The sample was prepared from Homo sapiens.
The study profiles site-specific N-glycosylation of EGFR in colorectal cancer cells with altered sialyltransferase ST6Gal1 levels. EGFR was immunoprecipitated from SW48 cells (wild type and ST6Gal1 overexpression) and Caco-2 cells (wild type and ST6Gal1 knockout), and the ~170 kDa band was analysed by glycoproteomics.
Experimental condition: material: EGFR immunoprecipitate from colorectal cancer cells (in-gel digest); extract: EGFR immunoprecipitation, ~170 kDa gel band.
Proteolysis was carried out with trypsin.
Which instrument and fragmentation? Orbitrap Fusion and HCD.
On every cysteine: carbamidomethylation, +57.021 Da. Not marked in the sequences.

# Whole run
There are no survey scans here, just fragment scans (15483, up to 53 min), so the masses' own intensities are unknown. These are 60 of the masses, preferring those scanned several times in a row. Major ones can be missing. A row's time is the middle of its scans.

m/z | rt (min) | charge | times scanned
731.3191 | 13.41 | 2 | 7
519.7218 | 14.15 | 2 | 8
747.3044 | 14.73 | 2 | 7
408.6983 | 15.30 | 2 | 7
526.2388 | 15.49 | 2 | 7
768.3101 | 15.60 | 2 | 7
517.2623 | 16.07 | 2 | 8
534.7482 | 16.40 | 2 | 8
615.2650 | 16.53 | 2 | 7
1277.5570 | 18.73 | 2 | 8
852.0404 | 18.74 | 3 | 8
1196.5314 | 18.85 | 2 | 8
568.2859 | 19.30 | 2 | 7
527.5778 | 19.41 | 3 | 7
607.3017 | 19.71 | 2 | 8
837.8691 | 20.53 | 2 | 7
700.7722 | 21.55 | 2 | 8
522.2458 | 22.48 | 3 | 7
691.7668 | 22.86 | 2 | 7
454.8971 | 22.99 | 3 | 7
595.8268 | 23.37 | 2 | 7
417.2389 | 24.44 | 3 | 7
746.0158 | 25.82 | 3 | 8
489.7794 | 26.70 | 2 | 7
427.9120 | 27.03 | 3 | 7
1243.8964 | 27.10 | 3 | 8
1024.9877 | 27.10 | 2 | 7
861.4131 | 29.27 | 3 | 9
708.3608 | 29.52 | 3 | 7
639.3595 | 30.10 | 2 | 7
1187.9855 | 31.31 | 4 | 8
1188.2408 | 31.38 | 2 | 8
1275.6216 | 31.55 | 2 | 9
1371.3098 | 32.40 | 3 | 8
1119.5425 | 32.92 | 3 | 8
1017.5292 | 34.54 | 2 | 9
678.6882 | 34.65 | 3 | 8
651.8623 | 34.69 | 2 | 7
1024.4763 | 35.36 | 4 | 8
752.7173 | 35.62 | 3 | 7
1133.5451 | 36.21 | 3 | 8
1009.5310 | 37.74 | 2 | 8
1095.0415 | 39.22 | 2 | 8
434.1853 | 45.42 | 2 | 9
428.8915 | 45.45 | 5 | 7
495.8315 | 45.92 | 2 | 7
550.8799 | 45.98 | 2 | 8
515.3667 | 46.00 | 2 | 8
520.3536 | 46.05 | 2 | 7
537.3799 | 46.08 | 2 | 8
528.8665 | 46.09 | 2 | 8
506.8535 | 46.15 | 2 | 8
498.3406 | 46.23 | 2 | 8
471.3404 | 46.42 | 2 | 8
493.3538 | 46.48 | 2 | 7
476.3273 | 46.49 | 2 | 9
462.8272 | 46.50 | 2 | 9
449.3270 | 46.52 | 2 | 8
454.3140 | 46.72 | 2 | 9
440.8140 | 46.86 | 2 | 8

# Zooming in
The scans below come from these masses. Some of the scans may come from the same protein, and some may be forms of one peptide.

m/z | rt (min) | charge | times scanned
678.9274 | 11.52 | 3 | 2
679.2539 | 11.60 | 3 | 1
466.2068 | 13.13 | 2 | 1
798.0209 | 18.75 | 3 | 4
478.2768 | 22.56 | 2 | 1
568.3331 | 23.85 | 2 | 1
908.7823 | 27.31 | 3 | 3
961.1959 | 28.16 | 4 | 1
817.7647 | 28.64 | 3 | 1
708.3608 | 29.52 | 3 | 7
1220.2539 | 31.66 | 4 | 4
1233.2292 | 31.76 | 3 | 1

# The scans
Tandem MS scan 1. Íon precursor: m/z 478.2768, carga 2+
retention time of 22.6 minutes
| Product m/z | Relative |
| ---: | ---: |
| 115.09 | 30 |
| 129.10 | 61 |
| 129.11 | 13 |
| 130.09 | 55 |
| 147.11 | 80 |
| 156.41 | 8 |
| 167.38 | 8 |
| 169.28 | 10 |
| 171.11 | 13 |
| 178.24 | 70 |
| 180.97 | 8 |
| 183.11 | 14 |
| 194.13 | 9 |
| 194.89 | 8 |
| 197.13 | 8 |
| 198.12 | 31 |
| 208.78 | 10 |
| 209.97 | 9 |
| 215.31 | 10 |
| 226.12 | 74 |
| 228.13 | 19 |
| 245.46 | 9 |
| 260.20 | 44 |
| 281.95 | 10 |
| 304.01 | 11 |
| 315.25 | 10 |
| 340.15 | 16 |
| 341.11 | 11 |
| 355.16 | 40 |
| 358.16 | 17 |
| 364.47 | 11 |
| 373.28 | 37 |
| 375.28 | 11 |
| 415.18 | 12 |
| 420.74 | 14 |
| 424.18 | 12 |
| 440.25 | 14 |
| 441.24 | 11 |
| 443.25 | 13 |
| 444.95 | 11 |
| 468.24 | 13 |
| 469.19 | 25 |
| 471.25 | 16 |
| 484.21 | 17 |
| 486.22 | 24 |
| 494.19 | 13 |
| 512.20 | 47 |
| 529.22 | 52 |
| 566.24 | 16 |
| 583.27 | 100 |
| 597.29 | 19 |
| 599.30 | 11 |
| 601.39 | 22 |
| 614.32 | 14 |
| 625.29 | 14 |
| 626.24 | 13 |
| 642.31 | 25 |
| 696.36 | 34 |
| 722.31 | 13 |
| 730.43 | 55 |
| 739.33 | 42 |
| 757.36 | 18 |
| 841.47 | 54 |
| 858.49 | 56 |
Peaks accounted for: {"129.10": "y1-H2O", "130.09": "y1-NH3", "147.11": "y1", "198.12": "a2", "226.12": "b2", "260.20": "y2", "340.15": "int. ELD-H2O", "355.16": "b3", "358.16": "int. ELD", "373.28": "y3", "420.74": "y7-H2O++", "440.25": "a4", "468.24": "b4", "471.25": "int. ELDI", "486.22": "int. QELD", "566.24": "b5-NH3", "583.27": "b5", "601.39": "y5", "696.36": "b6", "730.43": "y6", "841.47": "y7-NH3", "858.49": "y7"}
Proposed sequence: PQELDILK
Estimated probability: 99%

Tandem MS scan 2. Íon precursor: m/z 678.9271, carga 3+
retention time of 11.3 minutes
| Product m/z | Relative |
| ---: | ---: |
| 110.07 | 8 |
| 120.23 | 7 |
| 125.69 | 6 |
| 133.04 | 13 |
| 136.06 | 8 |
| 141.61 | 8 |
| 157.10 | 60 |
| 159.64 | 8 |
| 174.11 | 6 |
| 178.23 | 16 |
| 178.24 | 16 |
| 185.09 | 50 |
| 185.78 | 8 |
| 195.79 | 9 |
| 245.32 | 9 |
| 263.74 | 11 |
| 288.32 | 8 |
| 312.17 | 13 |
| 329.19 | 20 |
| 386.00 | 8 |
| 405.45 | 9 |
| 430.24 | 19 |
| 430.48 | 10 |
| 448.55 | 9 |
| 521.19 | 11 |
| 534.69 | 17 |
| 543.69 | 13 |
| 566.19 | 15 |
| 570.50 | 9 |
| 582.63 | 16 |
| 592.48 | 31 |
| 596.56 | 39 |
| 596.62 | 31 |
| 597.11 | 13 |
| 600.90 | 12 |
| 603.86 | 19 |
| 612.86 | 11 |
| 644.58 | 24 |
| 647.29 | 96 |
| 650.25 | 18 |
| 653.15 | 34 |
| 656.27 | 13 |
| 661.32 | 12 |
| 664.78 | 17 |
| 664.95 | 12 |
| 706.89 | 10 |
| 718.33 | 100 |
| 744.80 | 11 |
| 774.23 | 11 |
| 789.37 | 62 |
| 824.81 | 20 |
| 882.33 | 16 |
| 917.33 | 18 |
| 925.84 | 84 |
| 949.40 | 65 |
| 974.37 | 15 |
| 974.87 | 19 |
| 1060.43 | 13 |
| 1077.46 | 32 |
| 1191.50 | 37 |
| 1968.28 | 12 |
Peaks accounted for: {"110.07": "imm. H", "133.04": "imm. C(cam)", "157.10": "a2", "185.09": "b2", "312.17": "y3-NH3", "329.19": "y3", "430.24": "y4", "534.69": "b9-H2O++", "543.69": "b9++", "647.29": "y6", "656.27": "y12-NH3++", "664.78": "y12++", "718.33": "y7", "744.80": "y13++", "789.37": "y8", "824.81": "y14++", "882.33": "y15++", "917.33": "y16-NH3++", "925.84": "y16++", "949.40": "y9", "974.37": "y17++", "974.87": "y17++ isotope", "1060.43": "y10-NH3", "1077.46": "y10", "1191.50": "y11"}
Proposed sequence: SPSDCCHNQCAAGCTGPR
Estimated probability: 99%

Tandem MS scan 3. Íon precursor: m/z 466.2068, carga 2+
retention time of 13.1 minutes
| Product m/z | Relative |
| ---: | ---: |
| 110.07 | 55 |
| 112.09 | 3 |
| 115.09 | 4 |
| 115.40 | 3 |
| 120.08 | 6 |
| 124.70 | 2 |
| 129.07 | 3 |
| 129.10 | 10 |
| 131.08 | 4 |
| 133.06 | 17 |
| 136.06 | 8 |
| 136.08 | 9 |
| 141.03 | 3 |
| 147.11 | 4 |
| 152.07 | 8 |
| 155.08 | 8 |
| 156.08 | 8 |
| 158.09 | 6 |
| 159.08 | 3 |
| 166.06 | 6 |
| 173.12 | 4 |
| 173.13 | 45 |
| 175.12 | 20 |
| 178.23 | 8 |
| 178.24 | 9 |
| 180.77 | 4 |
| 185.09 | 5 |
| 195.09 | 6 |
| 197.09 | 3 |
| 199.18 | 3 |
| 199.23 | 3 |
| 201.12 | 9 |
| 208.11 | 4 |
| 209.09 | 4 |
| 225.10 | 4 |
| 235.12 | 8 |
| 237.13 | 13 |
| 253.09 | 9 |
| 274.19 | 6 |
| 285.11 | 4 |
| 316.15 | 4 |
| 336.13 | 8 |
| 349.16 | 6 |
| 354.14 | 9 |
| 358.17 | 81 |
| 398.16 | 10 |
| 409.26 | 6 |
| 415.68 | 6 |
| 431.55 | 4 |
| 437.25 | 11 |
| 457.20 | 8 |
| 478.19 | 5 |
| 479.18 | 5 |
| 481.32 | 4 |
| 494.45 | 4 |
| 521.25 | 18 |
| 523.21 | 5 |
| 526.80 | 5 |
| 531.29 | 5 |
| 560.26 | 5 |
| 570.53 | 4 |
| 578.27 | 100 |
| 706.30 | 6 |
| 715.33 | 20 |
Peaks accounted for: {"110.07": "imm. H", "112.09": "imm. R-NH3", "158.09": "y1-NH3", "175.12": "y1", "195.09": "int. HG", "225.10": "int. DH-CO", "253.09": "int. DH", "274.19": "y2", "336.13": "b3-H2O", "349.16": "y6-H2O++", "354.14": "b3", "358.17": "y6++", "415.68": "y7++", "457.20": "precursor-H2O++", "521.25": "y4", "560.26": "y5-H2O", "578.27": "y5", "715.33": "y6"}
Proposed sequence: TDHGSCVR
Estimated probability: 99%

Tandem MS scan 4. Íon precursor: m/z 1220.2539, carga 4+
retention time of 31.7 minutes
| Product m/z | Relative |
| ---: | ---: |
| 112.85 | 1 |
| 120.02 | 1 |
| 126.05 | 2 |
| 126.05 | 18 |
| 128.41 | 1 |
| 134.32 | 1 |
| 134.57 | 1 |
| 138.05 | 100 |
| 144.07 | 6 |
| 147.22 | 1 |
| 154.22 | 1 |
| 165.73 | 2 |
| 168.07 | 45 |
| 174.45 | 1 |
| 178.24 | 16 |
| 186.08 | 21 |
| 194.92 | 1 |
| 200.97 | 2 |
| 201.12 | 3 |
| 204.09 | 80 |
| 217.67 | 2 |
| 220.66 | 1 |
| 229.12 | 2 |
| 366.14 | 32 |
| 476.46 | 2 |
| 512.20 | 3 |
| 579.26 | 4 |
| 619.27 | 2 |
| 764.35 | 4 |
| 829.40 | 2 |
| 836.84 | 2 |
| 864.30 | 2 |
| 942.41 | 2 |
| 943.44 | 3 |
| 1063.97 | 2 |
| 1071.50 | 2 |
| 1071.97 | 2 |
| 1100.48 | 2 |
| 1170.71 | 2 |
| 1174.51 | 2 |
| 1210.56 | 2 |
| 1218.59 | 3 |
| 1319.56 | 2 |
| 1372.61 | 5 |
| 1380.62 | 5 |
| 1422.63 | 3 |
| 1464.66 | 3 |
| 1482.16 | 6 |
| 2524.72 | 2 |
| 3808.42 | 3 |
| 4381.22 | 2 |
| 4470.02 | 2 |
Peaks accounted for: {"138.05": "HexNAc fragment oxonium", "144.07": "HexNAc fragment oxonium", "168.07": "HexNAc-2H2O oxonium", "186.08": "HexNAc-H2O oxonium", "201.12": "a2", "204.09": "HexNAc oxonium", "229.12": "b2", "366.14": "HexHexNAc oxonium", "512.20": "HexHexNAcFuc oxonium", "579.26": "y5", "764.35": "b7", "829.40": "y7", "942.41": "y16++", "943.44": "y8", "1063.97": "y18-NH3++", "1071.50": "y9", "1218.59": "y10", "1380.62": "Y0++", "1464.66": "y12", "1482.16": "Y1++"}
Proposed sequence: DIVSSDFLSNMSMDFQNHLGSCQK carrying about 2118 Da of N-glycan of unsettled composition
Estimated probability: 90%

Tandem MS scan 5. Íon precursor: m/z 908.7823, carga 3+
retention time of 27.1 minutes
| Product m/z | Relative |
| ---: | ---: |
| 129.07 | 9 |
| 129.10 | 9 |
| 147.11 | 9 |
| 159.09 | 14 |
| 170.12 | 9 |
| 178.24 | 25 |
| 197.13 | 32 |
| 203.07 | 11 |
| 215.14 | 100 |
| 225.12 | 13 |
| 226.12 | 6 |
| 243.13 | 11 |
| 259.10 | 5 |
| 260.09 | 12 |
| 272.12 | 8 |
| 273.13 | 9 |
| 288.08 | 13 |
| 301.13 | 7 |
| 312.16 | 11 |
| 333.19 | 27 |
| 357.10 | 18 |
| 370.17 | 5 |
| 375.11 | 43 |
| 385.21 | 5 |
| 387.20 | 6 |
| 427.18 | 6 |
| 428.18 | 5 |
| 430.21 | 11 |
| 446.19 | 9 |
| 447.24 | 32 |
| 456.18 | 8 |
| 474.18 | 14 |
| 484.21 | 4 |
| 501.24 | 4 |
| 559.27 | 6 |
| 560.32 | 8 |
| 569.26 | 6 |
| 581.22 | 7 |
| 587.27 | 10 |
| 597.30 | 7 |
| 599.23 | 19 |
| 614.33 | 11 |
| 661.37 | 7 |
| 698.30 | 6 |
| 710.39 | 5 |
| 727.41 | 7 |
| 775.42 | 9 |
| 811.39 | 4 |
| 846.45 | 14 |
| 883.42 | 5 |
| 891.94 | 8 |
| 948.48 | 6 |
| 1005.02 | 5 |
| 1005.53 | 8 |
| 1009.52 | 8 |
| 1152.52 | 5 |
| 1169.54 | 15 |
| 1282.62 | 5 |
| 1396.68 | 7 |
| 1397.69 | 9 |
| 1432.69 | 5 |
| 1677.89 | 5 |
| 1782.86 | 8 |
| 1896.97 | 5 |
Peaks accounted for: {"129.10": "y1-H2O", "147.11": "y1", "159.09": "imm. W", "203.07": "int. SD", "215.14": "a2", "225.12": "b2-H2O", "243.13": "b2", "259.10": "int. SGN", "260.09": "int. SDG", "272.12": "int. GDV", "273.13": "int. NW-CO", "288.08": "int. DGD", "301.13": "int. NW", "312.16": "b3-H2O", "333.19": "y2", "375.11": "int. SDGD", "385.21": "int. GDVI", "387.20": "int. SGNK", "427.18": "b4-H2O", "430.21": "y3-NH3", "447.24": "y3", "484.21": "b5-H2O", "560.32": "y4", "599.23": "b6-H2O", "661.37": "y5", "698.30": "b7-H2O", "775.42": "y6", "811.39": "b8-H2O", "846.45": "y7", "883.42": "y15-NH3++", "891.94": "y15++", "948.48": "y16++", "1005.02": "y17++", "1009.52": "y8", "1152.52": "y9-NH3", "1169.54": "y9", "1282.62": "y10", "1396.68": "y11", "1397.69": "y11 isotope", "1782.86": "y15"}
Proposed sequence: EISDGDVIISGNKNLCYANTINWK
Estimated probability: 99%

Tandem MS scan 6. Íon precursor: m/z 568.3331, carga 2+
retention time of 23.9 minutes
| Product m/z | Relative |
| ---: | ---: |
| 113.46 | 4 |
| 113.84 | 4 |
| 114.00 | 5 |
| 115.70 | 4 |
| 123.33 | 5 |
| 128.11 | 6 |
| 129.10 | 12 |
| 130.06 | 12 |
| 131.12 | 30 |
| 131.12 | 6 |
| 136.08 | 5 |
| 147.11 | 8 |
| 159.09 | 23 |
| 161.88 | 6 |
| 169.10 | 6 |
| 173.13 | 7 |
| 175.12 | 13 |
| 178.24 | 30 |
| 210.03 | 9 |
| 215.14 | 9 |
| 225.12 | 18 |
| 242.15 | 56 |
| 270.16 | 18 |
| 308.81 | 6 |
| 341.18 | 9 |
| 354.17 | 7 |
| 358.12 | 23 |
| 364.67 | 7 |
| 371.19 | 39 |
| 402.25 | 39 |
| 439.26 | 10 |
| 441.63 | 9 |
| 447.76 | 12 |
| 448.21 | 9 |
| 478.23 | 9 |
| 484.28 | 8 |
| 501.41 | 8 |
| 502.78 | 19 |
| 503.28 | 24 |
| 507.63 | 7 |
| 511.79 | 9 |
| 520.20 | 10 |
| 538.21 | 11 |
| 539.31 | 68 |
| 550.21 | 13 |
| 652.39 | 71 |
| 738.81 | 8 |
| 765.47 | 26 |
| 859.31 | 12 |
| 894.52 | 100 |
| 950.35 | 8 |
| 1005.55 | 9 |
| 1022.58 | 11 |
Peaks accounted for: {"175.12": "y1", "225.12": "b2-NH3", "242.15": "b2", "270.16": "y5++", "354.17": "b3-NH3", "371.19": "b3", "402.25": "y4", "447.76": "y8++", "484.28": "b4", "502.78": "y9-H2O++", "503.28": "y9-NH3++", "511.79": "y9++", "539.31": "y5", "652.39": "y6", "765.47": "y7", "894.52": "y8", "1005.55": "y9-NH3", "1022.58": "y9"}
Proposed sequence: LQEILHGAVR
Estimated probability: 99%

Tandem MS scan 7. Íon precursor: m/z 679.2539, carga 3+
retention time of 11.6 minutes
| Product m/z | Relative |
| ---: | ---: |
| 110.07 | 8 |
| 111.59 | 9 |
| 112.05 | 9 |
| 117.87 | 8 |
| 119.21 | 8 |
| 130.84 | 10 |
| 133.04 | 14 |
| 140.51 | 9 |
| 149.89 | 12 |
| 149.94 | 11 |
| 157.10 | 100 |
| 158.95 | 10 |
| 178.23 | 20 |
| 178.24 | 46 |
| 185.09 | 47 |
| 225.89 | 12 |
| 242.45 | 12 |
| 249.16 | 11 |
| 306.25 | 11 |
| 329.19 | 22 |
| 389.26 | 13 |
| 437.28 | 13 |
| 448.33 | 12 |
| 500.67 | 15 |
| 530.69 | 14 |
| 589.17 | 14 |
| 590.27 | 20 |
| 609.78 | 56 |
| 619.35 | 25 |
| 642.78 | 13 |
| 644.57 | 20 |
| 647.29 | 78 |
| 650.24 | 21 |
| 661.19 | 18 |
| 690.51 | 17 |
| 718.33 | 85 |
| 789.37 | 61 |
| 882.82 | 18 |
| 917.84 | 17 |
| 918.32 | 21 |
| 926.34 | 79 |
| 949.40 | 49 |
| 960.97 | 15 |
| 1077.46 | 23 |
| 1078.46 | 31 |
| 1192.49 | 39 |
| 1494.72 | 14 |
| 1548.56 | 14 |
Relative to scan 2, the neutral mass is about 0.98 Da heavier. Recurring here: scan 2's b2, y3, y6, y7, y8, y9 and y10. Moved by the same mass, divided by the ion's charge: scan 2's y11 to 1192.49, y15++ to 882.82, y16++ to 926.34.
Peaks accounted for: {"110.07": "imm. H", "133.04": "imm. C(cam)", "157.10": "a2", "185.09": "b2", "329.19": "y3", "590.27": "y5", "647.29": "y6", "650.24": "y17+++", "718.33": "y7", "789.37": "y8", "882.82": "y15++", "917.84": "y16-NH3++", "926.34": "y16++", "949.40": "y9", "1077.46": "y10", "1078.46": "y10 isotope", "1192.49": "y11"}
Proposed sequence: SPSDCCHN(+0.98)QCAAGCTGPR
Estimated probability: 80%
Not ruled out: SPSDCCHNQ(+0.98)CAAGCTGPR (prob. 15%)
Same sequence; the site is what is uncertain.

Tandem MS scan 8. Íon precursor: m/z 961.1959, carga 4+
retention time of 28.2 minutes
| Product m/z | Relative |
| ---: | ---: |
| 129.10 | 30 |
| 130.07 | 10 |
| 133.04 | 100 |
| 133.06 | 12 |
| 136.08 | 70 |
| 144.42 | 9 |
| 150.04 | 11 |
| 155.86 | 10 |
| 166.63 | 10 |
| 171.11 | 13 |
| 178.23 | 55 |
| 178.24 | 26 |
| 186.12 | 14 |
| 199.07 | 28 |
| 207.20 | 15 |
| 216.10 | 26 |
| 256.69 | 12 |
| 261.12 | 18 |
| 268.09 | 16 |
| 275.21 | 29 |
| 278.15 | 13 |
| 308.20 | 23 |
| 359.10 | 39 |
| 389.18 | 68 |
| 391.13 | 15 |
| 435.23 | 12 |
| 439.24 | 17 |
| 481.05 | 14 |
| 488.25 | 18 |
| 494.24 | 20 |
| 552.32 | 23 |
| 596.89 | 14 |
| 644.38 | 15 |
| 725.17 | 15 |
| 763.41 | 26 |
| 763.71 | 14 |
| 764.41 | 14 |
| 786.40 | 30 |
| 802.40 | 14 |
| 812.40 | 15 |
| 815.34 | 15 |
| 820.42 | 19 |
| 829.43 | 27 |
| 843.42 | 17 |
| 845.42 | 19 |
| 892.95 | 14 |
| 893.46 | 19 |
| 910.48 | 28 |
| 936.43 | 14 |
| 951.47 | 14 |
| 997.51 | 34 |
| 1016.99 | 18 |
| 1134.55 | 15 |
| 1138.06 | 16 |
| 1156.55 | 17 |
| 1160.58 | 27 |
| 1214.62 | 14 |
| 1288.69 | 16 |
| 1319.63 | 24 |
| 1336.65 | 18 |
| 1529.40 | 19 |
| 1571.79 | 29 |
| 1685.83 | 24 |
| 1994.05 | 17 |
Peaks accounted for: {"129.10": "y1-H2O", "133.04": "imm. C(cam)", "136.08": "imm. Y", "199.07": "b2-H2O", "275.21": "y2", "308.20": "int. PPL", "359.10": "b3-H2O", "391.13": "int. QM(+15.99)D", "439.24": "int. PPLM", "488.25": "int. LYNP", "552.32": "int. PPLML", "763.41": "y7", "786.40": "y14++", "815.34": "b7", "843.42": "y15++", "892.95": "y16++", "893.46": "y8-NH3", "910.48": "y8", "997.51": "y9", "1160.58": "y10", "1571.79": "y14", "1685.83": "y15"}
Proposed sequence: DTCPPLMLYNPTTYQM(+15.99)DVNPEGKYSFGATCVKK
Estimated probability: 80%
Not ruled out: DTCPPLM(+15.99)LYNPTTYQMDVNPEGKYSFGATCVKK (prob. 5%)
Same sequence; the site is what is uncertain.

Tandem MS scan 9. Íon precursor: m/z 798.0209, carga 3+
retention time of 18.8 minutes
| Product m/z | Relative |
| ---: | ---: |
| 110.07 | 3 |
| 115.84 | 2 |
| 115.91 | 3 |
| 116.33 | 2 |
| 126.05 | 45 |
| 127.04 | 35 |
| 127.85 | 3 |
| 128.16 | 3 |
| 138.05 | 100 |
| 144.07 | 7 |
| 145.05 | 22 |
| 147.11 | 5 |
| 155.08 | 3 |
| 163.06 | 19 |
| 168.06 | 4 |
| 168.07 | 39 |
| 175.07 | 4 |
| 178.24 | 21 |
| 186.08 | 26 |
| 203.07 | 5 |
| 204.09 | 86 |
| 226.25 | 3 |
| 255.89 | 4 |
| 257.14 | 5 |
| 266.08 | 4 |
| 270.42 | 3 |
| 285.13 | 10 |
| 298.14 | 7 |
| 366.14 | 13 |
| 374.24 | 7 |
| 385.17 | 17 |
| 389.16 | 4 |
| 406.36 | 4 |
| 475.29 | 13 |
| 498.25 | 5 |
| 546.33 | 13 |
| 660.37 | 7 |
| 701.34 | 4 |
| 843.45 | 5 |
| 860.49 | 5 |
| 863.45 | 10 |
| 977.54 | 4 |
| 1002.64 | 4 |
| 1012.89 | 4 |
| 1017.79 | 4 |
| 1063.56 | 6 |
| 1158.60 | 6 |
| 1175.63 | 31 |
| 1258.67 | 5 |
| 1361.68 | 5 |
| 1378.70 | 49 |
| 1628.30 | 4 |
Peaks accounted for: {"138.05": "HexNAc fragment oxonium", "144.07": "HexNAc fragment oxonium", "147.11": "y1", "168.07": "HexNAc-2H2O oxonium", "175.07": "a2", "186.08": "HexNAc-H2O oxonium", "203.07": "b2", "204.09": "HexNAc oxonium", "298.14": "b3-H2O", "366.14": "HexHexNAc oxonium", "374.24": "y3", "385.17": "b4-H2O", "475.29": "y4", "498.25": "b5-H2O", "546.33": "y5", "660.37": "y6", "701.34": "b7", "843.45": "y8-NH3", "860.49": "y8", "1175.63": "Y0", "1378.70": "Y1"}
Proposed sequence: DSLSIN(+1216.42)ATNIK
Estimated probability: 90%

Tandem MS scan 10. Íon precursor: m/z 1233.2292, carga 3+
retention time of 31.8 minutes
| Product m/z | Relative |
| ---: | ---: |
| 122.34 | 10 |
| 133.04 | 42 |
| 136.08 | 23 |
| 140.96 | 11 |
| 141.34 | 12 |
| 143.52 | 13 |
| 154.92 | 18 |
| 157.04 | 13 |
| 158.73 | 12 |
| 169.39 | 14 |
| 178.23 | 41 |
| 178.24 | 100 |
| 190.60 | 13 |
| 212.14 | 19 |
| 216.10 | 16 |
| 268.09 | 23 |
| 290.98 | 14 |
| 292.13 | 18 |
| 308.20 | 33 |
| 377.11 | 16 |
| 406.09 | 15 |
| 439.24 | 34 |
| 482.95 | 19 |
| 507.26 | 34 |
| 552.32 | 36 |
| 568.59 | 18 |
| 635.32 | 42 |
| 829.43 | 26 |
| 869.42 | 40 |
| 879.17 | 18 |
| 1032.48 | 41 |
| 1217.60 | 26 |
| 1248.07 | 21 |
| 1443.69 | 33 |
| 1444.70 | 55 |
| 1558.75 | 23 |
Peaks accounted for: {"133.04": "imm. C(cam)", "136.08": "imm. Y", "292.13": "int. SFG", "308.20": "int. PPL", "377.11": "b3", "439.24": "int. PPLM", "507.26": "y4", "552.32": "int. PPLML", "635.32": "y6", "869.42": "y8", "1032.48": "y9", "1217.60": "y11", "1443.69": "y13", "1444.70": "y13 isotope"}
Proposed sequence: DTCPPLMLYNPTTYQMDVNPEGKYSFGATCVK
Estimated probability: 60%

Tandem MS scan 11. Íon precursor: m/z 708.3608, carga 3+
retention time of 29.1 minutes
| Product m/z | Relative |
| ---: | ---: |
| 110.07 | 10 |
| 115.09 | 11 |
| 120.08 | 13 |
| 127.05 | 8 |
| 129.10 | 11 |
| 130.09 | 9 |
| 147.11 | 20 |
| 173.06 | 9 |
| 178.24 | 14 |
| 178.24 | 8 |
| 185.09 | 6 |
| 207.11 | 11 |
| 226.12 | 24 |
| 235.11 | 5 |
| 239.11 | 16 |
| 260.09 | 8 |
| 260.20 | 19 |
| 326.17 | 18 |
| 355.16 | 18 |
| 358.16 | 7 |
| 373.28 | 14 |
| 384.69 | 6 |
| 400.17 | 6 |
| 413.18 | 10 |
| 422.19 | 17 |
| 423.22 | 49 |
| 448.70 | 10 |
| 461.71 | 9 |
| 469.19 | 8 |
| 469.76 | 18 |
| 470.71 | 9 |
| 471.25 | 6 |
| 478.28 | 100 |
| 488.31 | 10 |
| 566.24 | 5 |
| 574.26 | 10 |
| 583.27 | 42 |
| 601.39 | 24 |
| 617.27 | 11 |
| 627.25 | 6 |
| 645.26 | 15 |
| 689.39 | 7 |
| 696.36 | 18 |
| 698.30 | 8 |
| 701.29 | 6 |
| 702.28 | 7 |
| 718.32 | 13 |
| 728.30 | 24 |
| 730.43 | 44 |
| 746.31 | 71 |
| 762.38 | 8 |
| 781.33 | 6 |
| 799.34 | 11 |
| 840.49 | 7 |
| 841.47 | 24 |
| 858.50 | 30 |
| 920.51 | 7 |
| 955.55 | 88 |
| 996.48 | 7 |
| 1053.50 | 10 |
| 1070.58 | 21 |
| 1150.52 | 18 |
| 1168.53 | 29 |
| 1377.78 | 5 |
Relative to scan 1, the neutral mass is about 1167.52 Da heavier. Shared peaks include that scan's y1, y2, y3, y5, y6 and y7.
Peaks accounted for: {"110.07": "imm. H", "120.08": "imm. F", "129.10": "y1-H2O", "130.09": "y1-NH3", "147.11": "y1", "173.06": "b2", "207.11": "int. SF-CO", "226.12": "int. PQ", "235.11": "int. SF", "239.11": "int. TH", "260.09": "b3", "260.20": "y2", "326.17": "int. PLD", "355.16": "int. PQE", "358.16": "int. ELD", "373.28": "y3", "413.18": "b8-H2O++", "422.19": "b8++", "423.22": "int. PPLD", "461.71": "b9-H2O++", "469.76": "y8-NH3++", "470.71": "b9++", "471.25": "int. ELDI", "478.28": "y8++", "488.31": "y4", "583.27": "int. PQELD", "601.39": "y5", "617.27": "a6", "627.25": "b6-H2O", "645.26": "b6", "689.39": "y12++", "696.36": "int. PQELDI", "718.32": "a7", "728.30": "b7-H2O", "730.43": "y6", "746.31": "b7", "840.49": "y7-H2O", "841.47": "y7-NH3", "858.50": "y7", "955.55": "y8", "1053.50": "b10", "1070.58": "y9", "1150.52": "b11-H2O", "1168.53": "b11"}
Proposed sequence: GDSFTHTPPLDPQELDILK
Estimated probability: 99%

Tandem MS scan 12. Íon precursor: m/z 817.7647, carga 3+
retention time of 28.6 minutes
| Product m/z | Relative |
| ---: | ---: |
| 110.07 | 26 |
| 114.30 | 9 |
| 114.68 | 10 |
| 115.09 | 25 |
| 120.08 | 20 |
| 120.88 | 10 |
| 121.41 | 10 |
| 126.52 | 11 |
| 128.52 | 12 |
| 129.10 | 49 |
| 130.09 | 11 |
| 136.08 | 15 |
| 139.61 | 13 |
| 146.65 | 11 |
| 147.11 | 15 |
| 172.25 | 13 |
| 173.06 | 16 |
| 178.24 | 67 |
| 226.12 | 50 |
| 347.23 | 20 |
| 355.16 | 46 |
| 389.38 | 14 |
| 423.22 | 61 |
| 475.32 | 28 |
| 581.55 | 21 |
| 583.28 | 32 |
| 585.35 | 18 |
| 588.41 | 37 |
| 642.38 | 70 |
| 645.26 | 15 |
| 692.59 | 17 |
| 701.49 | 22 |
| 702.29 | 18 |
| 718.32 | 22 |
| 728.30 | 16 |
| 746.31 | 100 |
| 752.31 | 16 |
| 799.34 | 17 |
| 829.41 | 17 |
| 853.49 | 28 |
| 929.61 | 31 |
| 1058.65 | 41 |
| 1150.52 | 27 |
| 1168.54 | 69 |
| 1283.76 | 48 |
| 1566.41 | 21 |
Relative to scan 11, the neutral mass is about 328.21 Da heavier. Shared peaks include that scan's b2, b6, b7, b11 and y1. Moved by the same mass: scan 11's y2 to 588.41 (y5 here), y3 to 701.49 (y6 here), y5 to 929.61 (y8 here), y6 to 1058.65 (y9 here), y8 to 1283.76 (y11 here).
Peaks accounted for: {"110.07": "imm. H", "120.08": "imm. F", "129.10": "y1-H2O", "130.09": "y1-NH3", "147.11": "y1", "173.06": "b2", "226.12": "int. PQ", "347.23": "y3", "355.16": "int. PQE", "423.22": "int. PPLD", "475.32": "y4", "583.28": "int. PQELD", "585.35": "y10-NH3++", "588.41": "y5", "642.38": "y11++", "645.26": "b6", "701.49": "y6", "718.32": "a7", "728.30": "b7-H2O", "746.31": "b7", "853.49": "y15++", "929.61": "y8", "1058.65": "y9", "1150.52": "b11-H2O", "1168.54": "b11", "1283.76": "y11"}
Proposed sequence: GDSFTHTPPLDPQELDILKTVK
Estimated probability: 99%

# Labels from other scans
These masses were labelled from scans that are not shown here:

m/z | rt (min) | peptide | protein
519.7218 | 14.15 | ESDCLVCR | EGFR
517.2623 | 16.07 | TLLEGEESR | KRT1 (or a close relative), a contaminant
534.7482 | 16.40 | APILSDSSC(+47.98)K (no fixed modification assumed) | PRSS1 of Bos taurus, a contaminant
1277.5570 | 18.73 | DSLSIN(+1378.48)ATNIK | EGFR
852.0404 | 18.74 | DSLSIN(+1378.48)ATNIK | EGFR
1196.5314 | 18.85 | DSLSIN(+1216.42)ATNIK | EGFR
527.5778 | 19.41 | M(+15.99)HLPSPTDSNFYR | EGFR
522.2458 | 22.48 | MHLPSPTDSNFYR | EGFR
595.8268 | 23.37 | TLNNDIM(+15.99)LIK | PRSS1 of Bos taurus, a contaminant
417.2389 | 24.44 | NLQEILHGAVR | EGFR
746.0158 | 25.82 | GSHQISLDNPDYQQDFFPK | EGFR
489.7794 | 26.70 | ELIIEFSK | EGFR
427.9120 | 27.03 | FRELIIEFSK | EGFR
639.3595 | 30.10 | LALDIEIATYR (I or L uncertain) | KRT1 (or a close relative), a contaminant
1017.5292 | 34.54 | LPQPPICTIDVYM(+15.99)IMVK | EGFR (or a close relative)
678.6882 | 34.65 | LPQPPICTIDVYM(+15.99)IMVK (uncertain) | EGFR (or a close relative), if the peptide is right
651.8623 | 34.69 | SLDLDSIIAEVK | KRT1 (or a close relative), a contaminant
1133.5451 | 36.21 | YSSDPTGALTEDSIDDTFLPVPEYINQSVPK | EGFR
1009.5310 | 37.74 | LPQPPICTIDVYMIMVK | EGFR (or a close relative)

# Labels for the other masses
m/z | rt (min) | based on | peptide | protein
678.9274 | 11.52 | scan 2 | SPSDCCHNQCAAGCTGPR | EGFR
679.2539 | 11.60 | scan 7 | SPSDCCHN(+0.98)QCAAGCTGPR (site uncertain) | EGFR
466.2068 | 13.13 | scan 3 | TDHGSCVR | EGFR
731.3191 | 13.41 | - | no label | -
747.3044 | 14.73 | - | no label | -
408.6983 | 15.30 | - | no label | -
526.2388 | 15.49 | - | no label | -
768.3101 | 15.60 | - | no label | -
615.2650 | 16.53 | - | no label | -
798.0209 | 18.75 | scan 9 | DSLSIN(+1216.42)ATNIK | EGFR
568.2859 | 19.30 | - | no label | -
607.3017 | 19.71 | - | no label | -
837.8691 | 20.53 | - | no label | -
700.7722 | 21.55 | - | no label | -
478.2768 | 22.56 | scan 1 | PQELDILK | EGFR
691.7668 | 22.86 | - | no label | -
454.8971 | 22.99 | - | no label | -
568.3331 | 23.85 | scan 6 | LQEILHGAVR | EGFR
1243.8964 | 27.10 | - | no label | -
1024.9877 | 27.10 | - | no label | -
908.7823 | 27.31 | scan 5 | EISDGDVIISGNKNLCYANTINWK | EGFR
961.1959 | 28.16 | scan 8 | DTCPPLMLYNPTTYQM(+15.99)DVNPEGKYSFGATCVKK (site uncertain) | EGFR
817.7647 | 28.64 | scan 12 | GDSFTHTPPLDPQELDILKTVK | EGFR
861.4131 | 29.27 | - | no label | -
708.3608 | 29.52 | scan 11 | GDSFTHTPPLDPQELDILK | EGFR
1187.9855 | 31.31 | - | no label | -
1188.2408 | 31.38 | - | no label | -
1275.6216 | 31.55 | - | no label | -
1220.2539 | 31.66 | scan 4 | DIVSSDFLSNMSMDFQNHLGSCQK carrying about 2118 Da of N-glycan of unsettled composition | EGFR
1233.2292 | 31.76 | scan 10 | DTCPPLMLYNPTTYQMDVNPEGKYSFGATCVK (uncertain) | EGFR, if the peptide is right
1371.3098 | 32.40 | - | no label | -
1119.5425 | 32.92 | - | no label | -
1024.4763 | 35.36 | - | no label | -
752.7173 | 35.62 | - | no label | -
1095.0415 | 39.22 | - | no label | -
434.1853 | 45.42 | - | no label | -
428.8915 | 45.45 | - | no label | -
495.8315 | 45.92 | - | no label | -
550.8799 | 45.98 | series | probably a PEG-type polymer or detergent, one of a series 44.026 Da apart in neutral mass | -
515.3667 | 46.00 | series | probably a PEG-type polymer or detergent, one of a series 44.026 Da apart in neutral mass | -
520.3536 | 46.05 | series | probably a PEG-type polymer or detergent, one of a series 44.026 Da apart in neutral mass | -
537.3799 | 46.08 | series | probably a PEG-type polymer or detergent, one of a series 44.026 Da apart in neutral mass | -
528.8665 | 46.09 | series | probably a PEG-type polymer or detergent, one of a series 44.026 Da apart in neutral mass | -
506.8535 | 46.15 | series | probably a PEG-type polymer or detergent, one of a series 44.026 Da apart in neutral mass | -
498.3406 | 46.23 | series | probably a PEG-type polymer or detergent, one of a series 44.026 Da apart in neutral mass | -
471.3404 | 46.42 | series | probably a PEG-type polymer or detergent, one of a series 44.026 Da apart in neutral mass | -
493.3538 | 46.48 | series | probably a PEG-type polymer or detergent, one of a series 44.026 Da apart in neutral mass | -
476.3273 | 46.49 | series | probably a PEG-type polymer or detergent, one of a series 44.026 Da apart in neutral mass | -
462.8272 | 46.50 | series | probably a PEG-type polymer or detergent, one of a series 44.026 Da apart in neutral mass | -
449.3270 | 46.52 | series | probably a PEG-type polymer or detergent, one of a series 44.026 Da apart in neutral mass | -
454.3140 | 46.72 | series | probably a PEG-type polymer or detergent, one of a series 44.026 Da apart in neutral mass | -
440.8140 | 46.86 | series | probably a PEG-type polymer or detergent, one of a series 44.026 Da apart in neutral mass | -

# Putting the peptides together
- Scans 1, 2, 3, 4, 5, 6, 7, 8, 9, 11 and 12: 10 peptides of Epidermal growth factor receptor (EGFR, P00533). These scans cover residues 140-149, 166-189, 227-244, 262-294, 302-309, 347-357, 378-399 and 455-478 of its 1210 residues. Scan 10 may belong here too.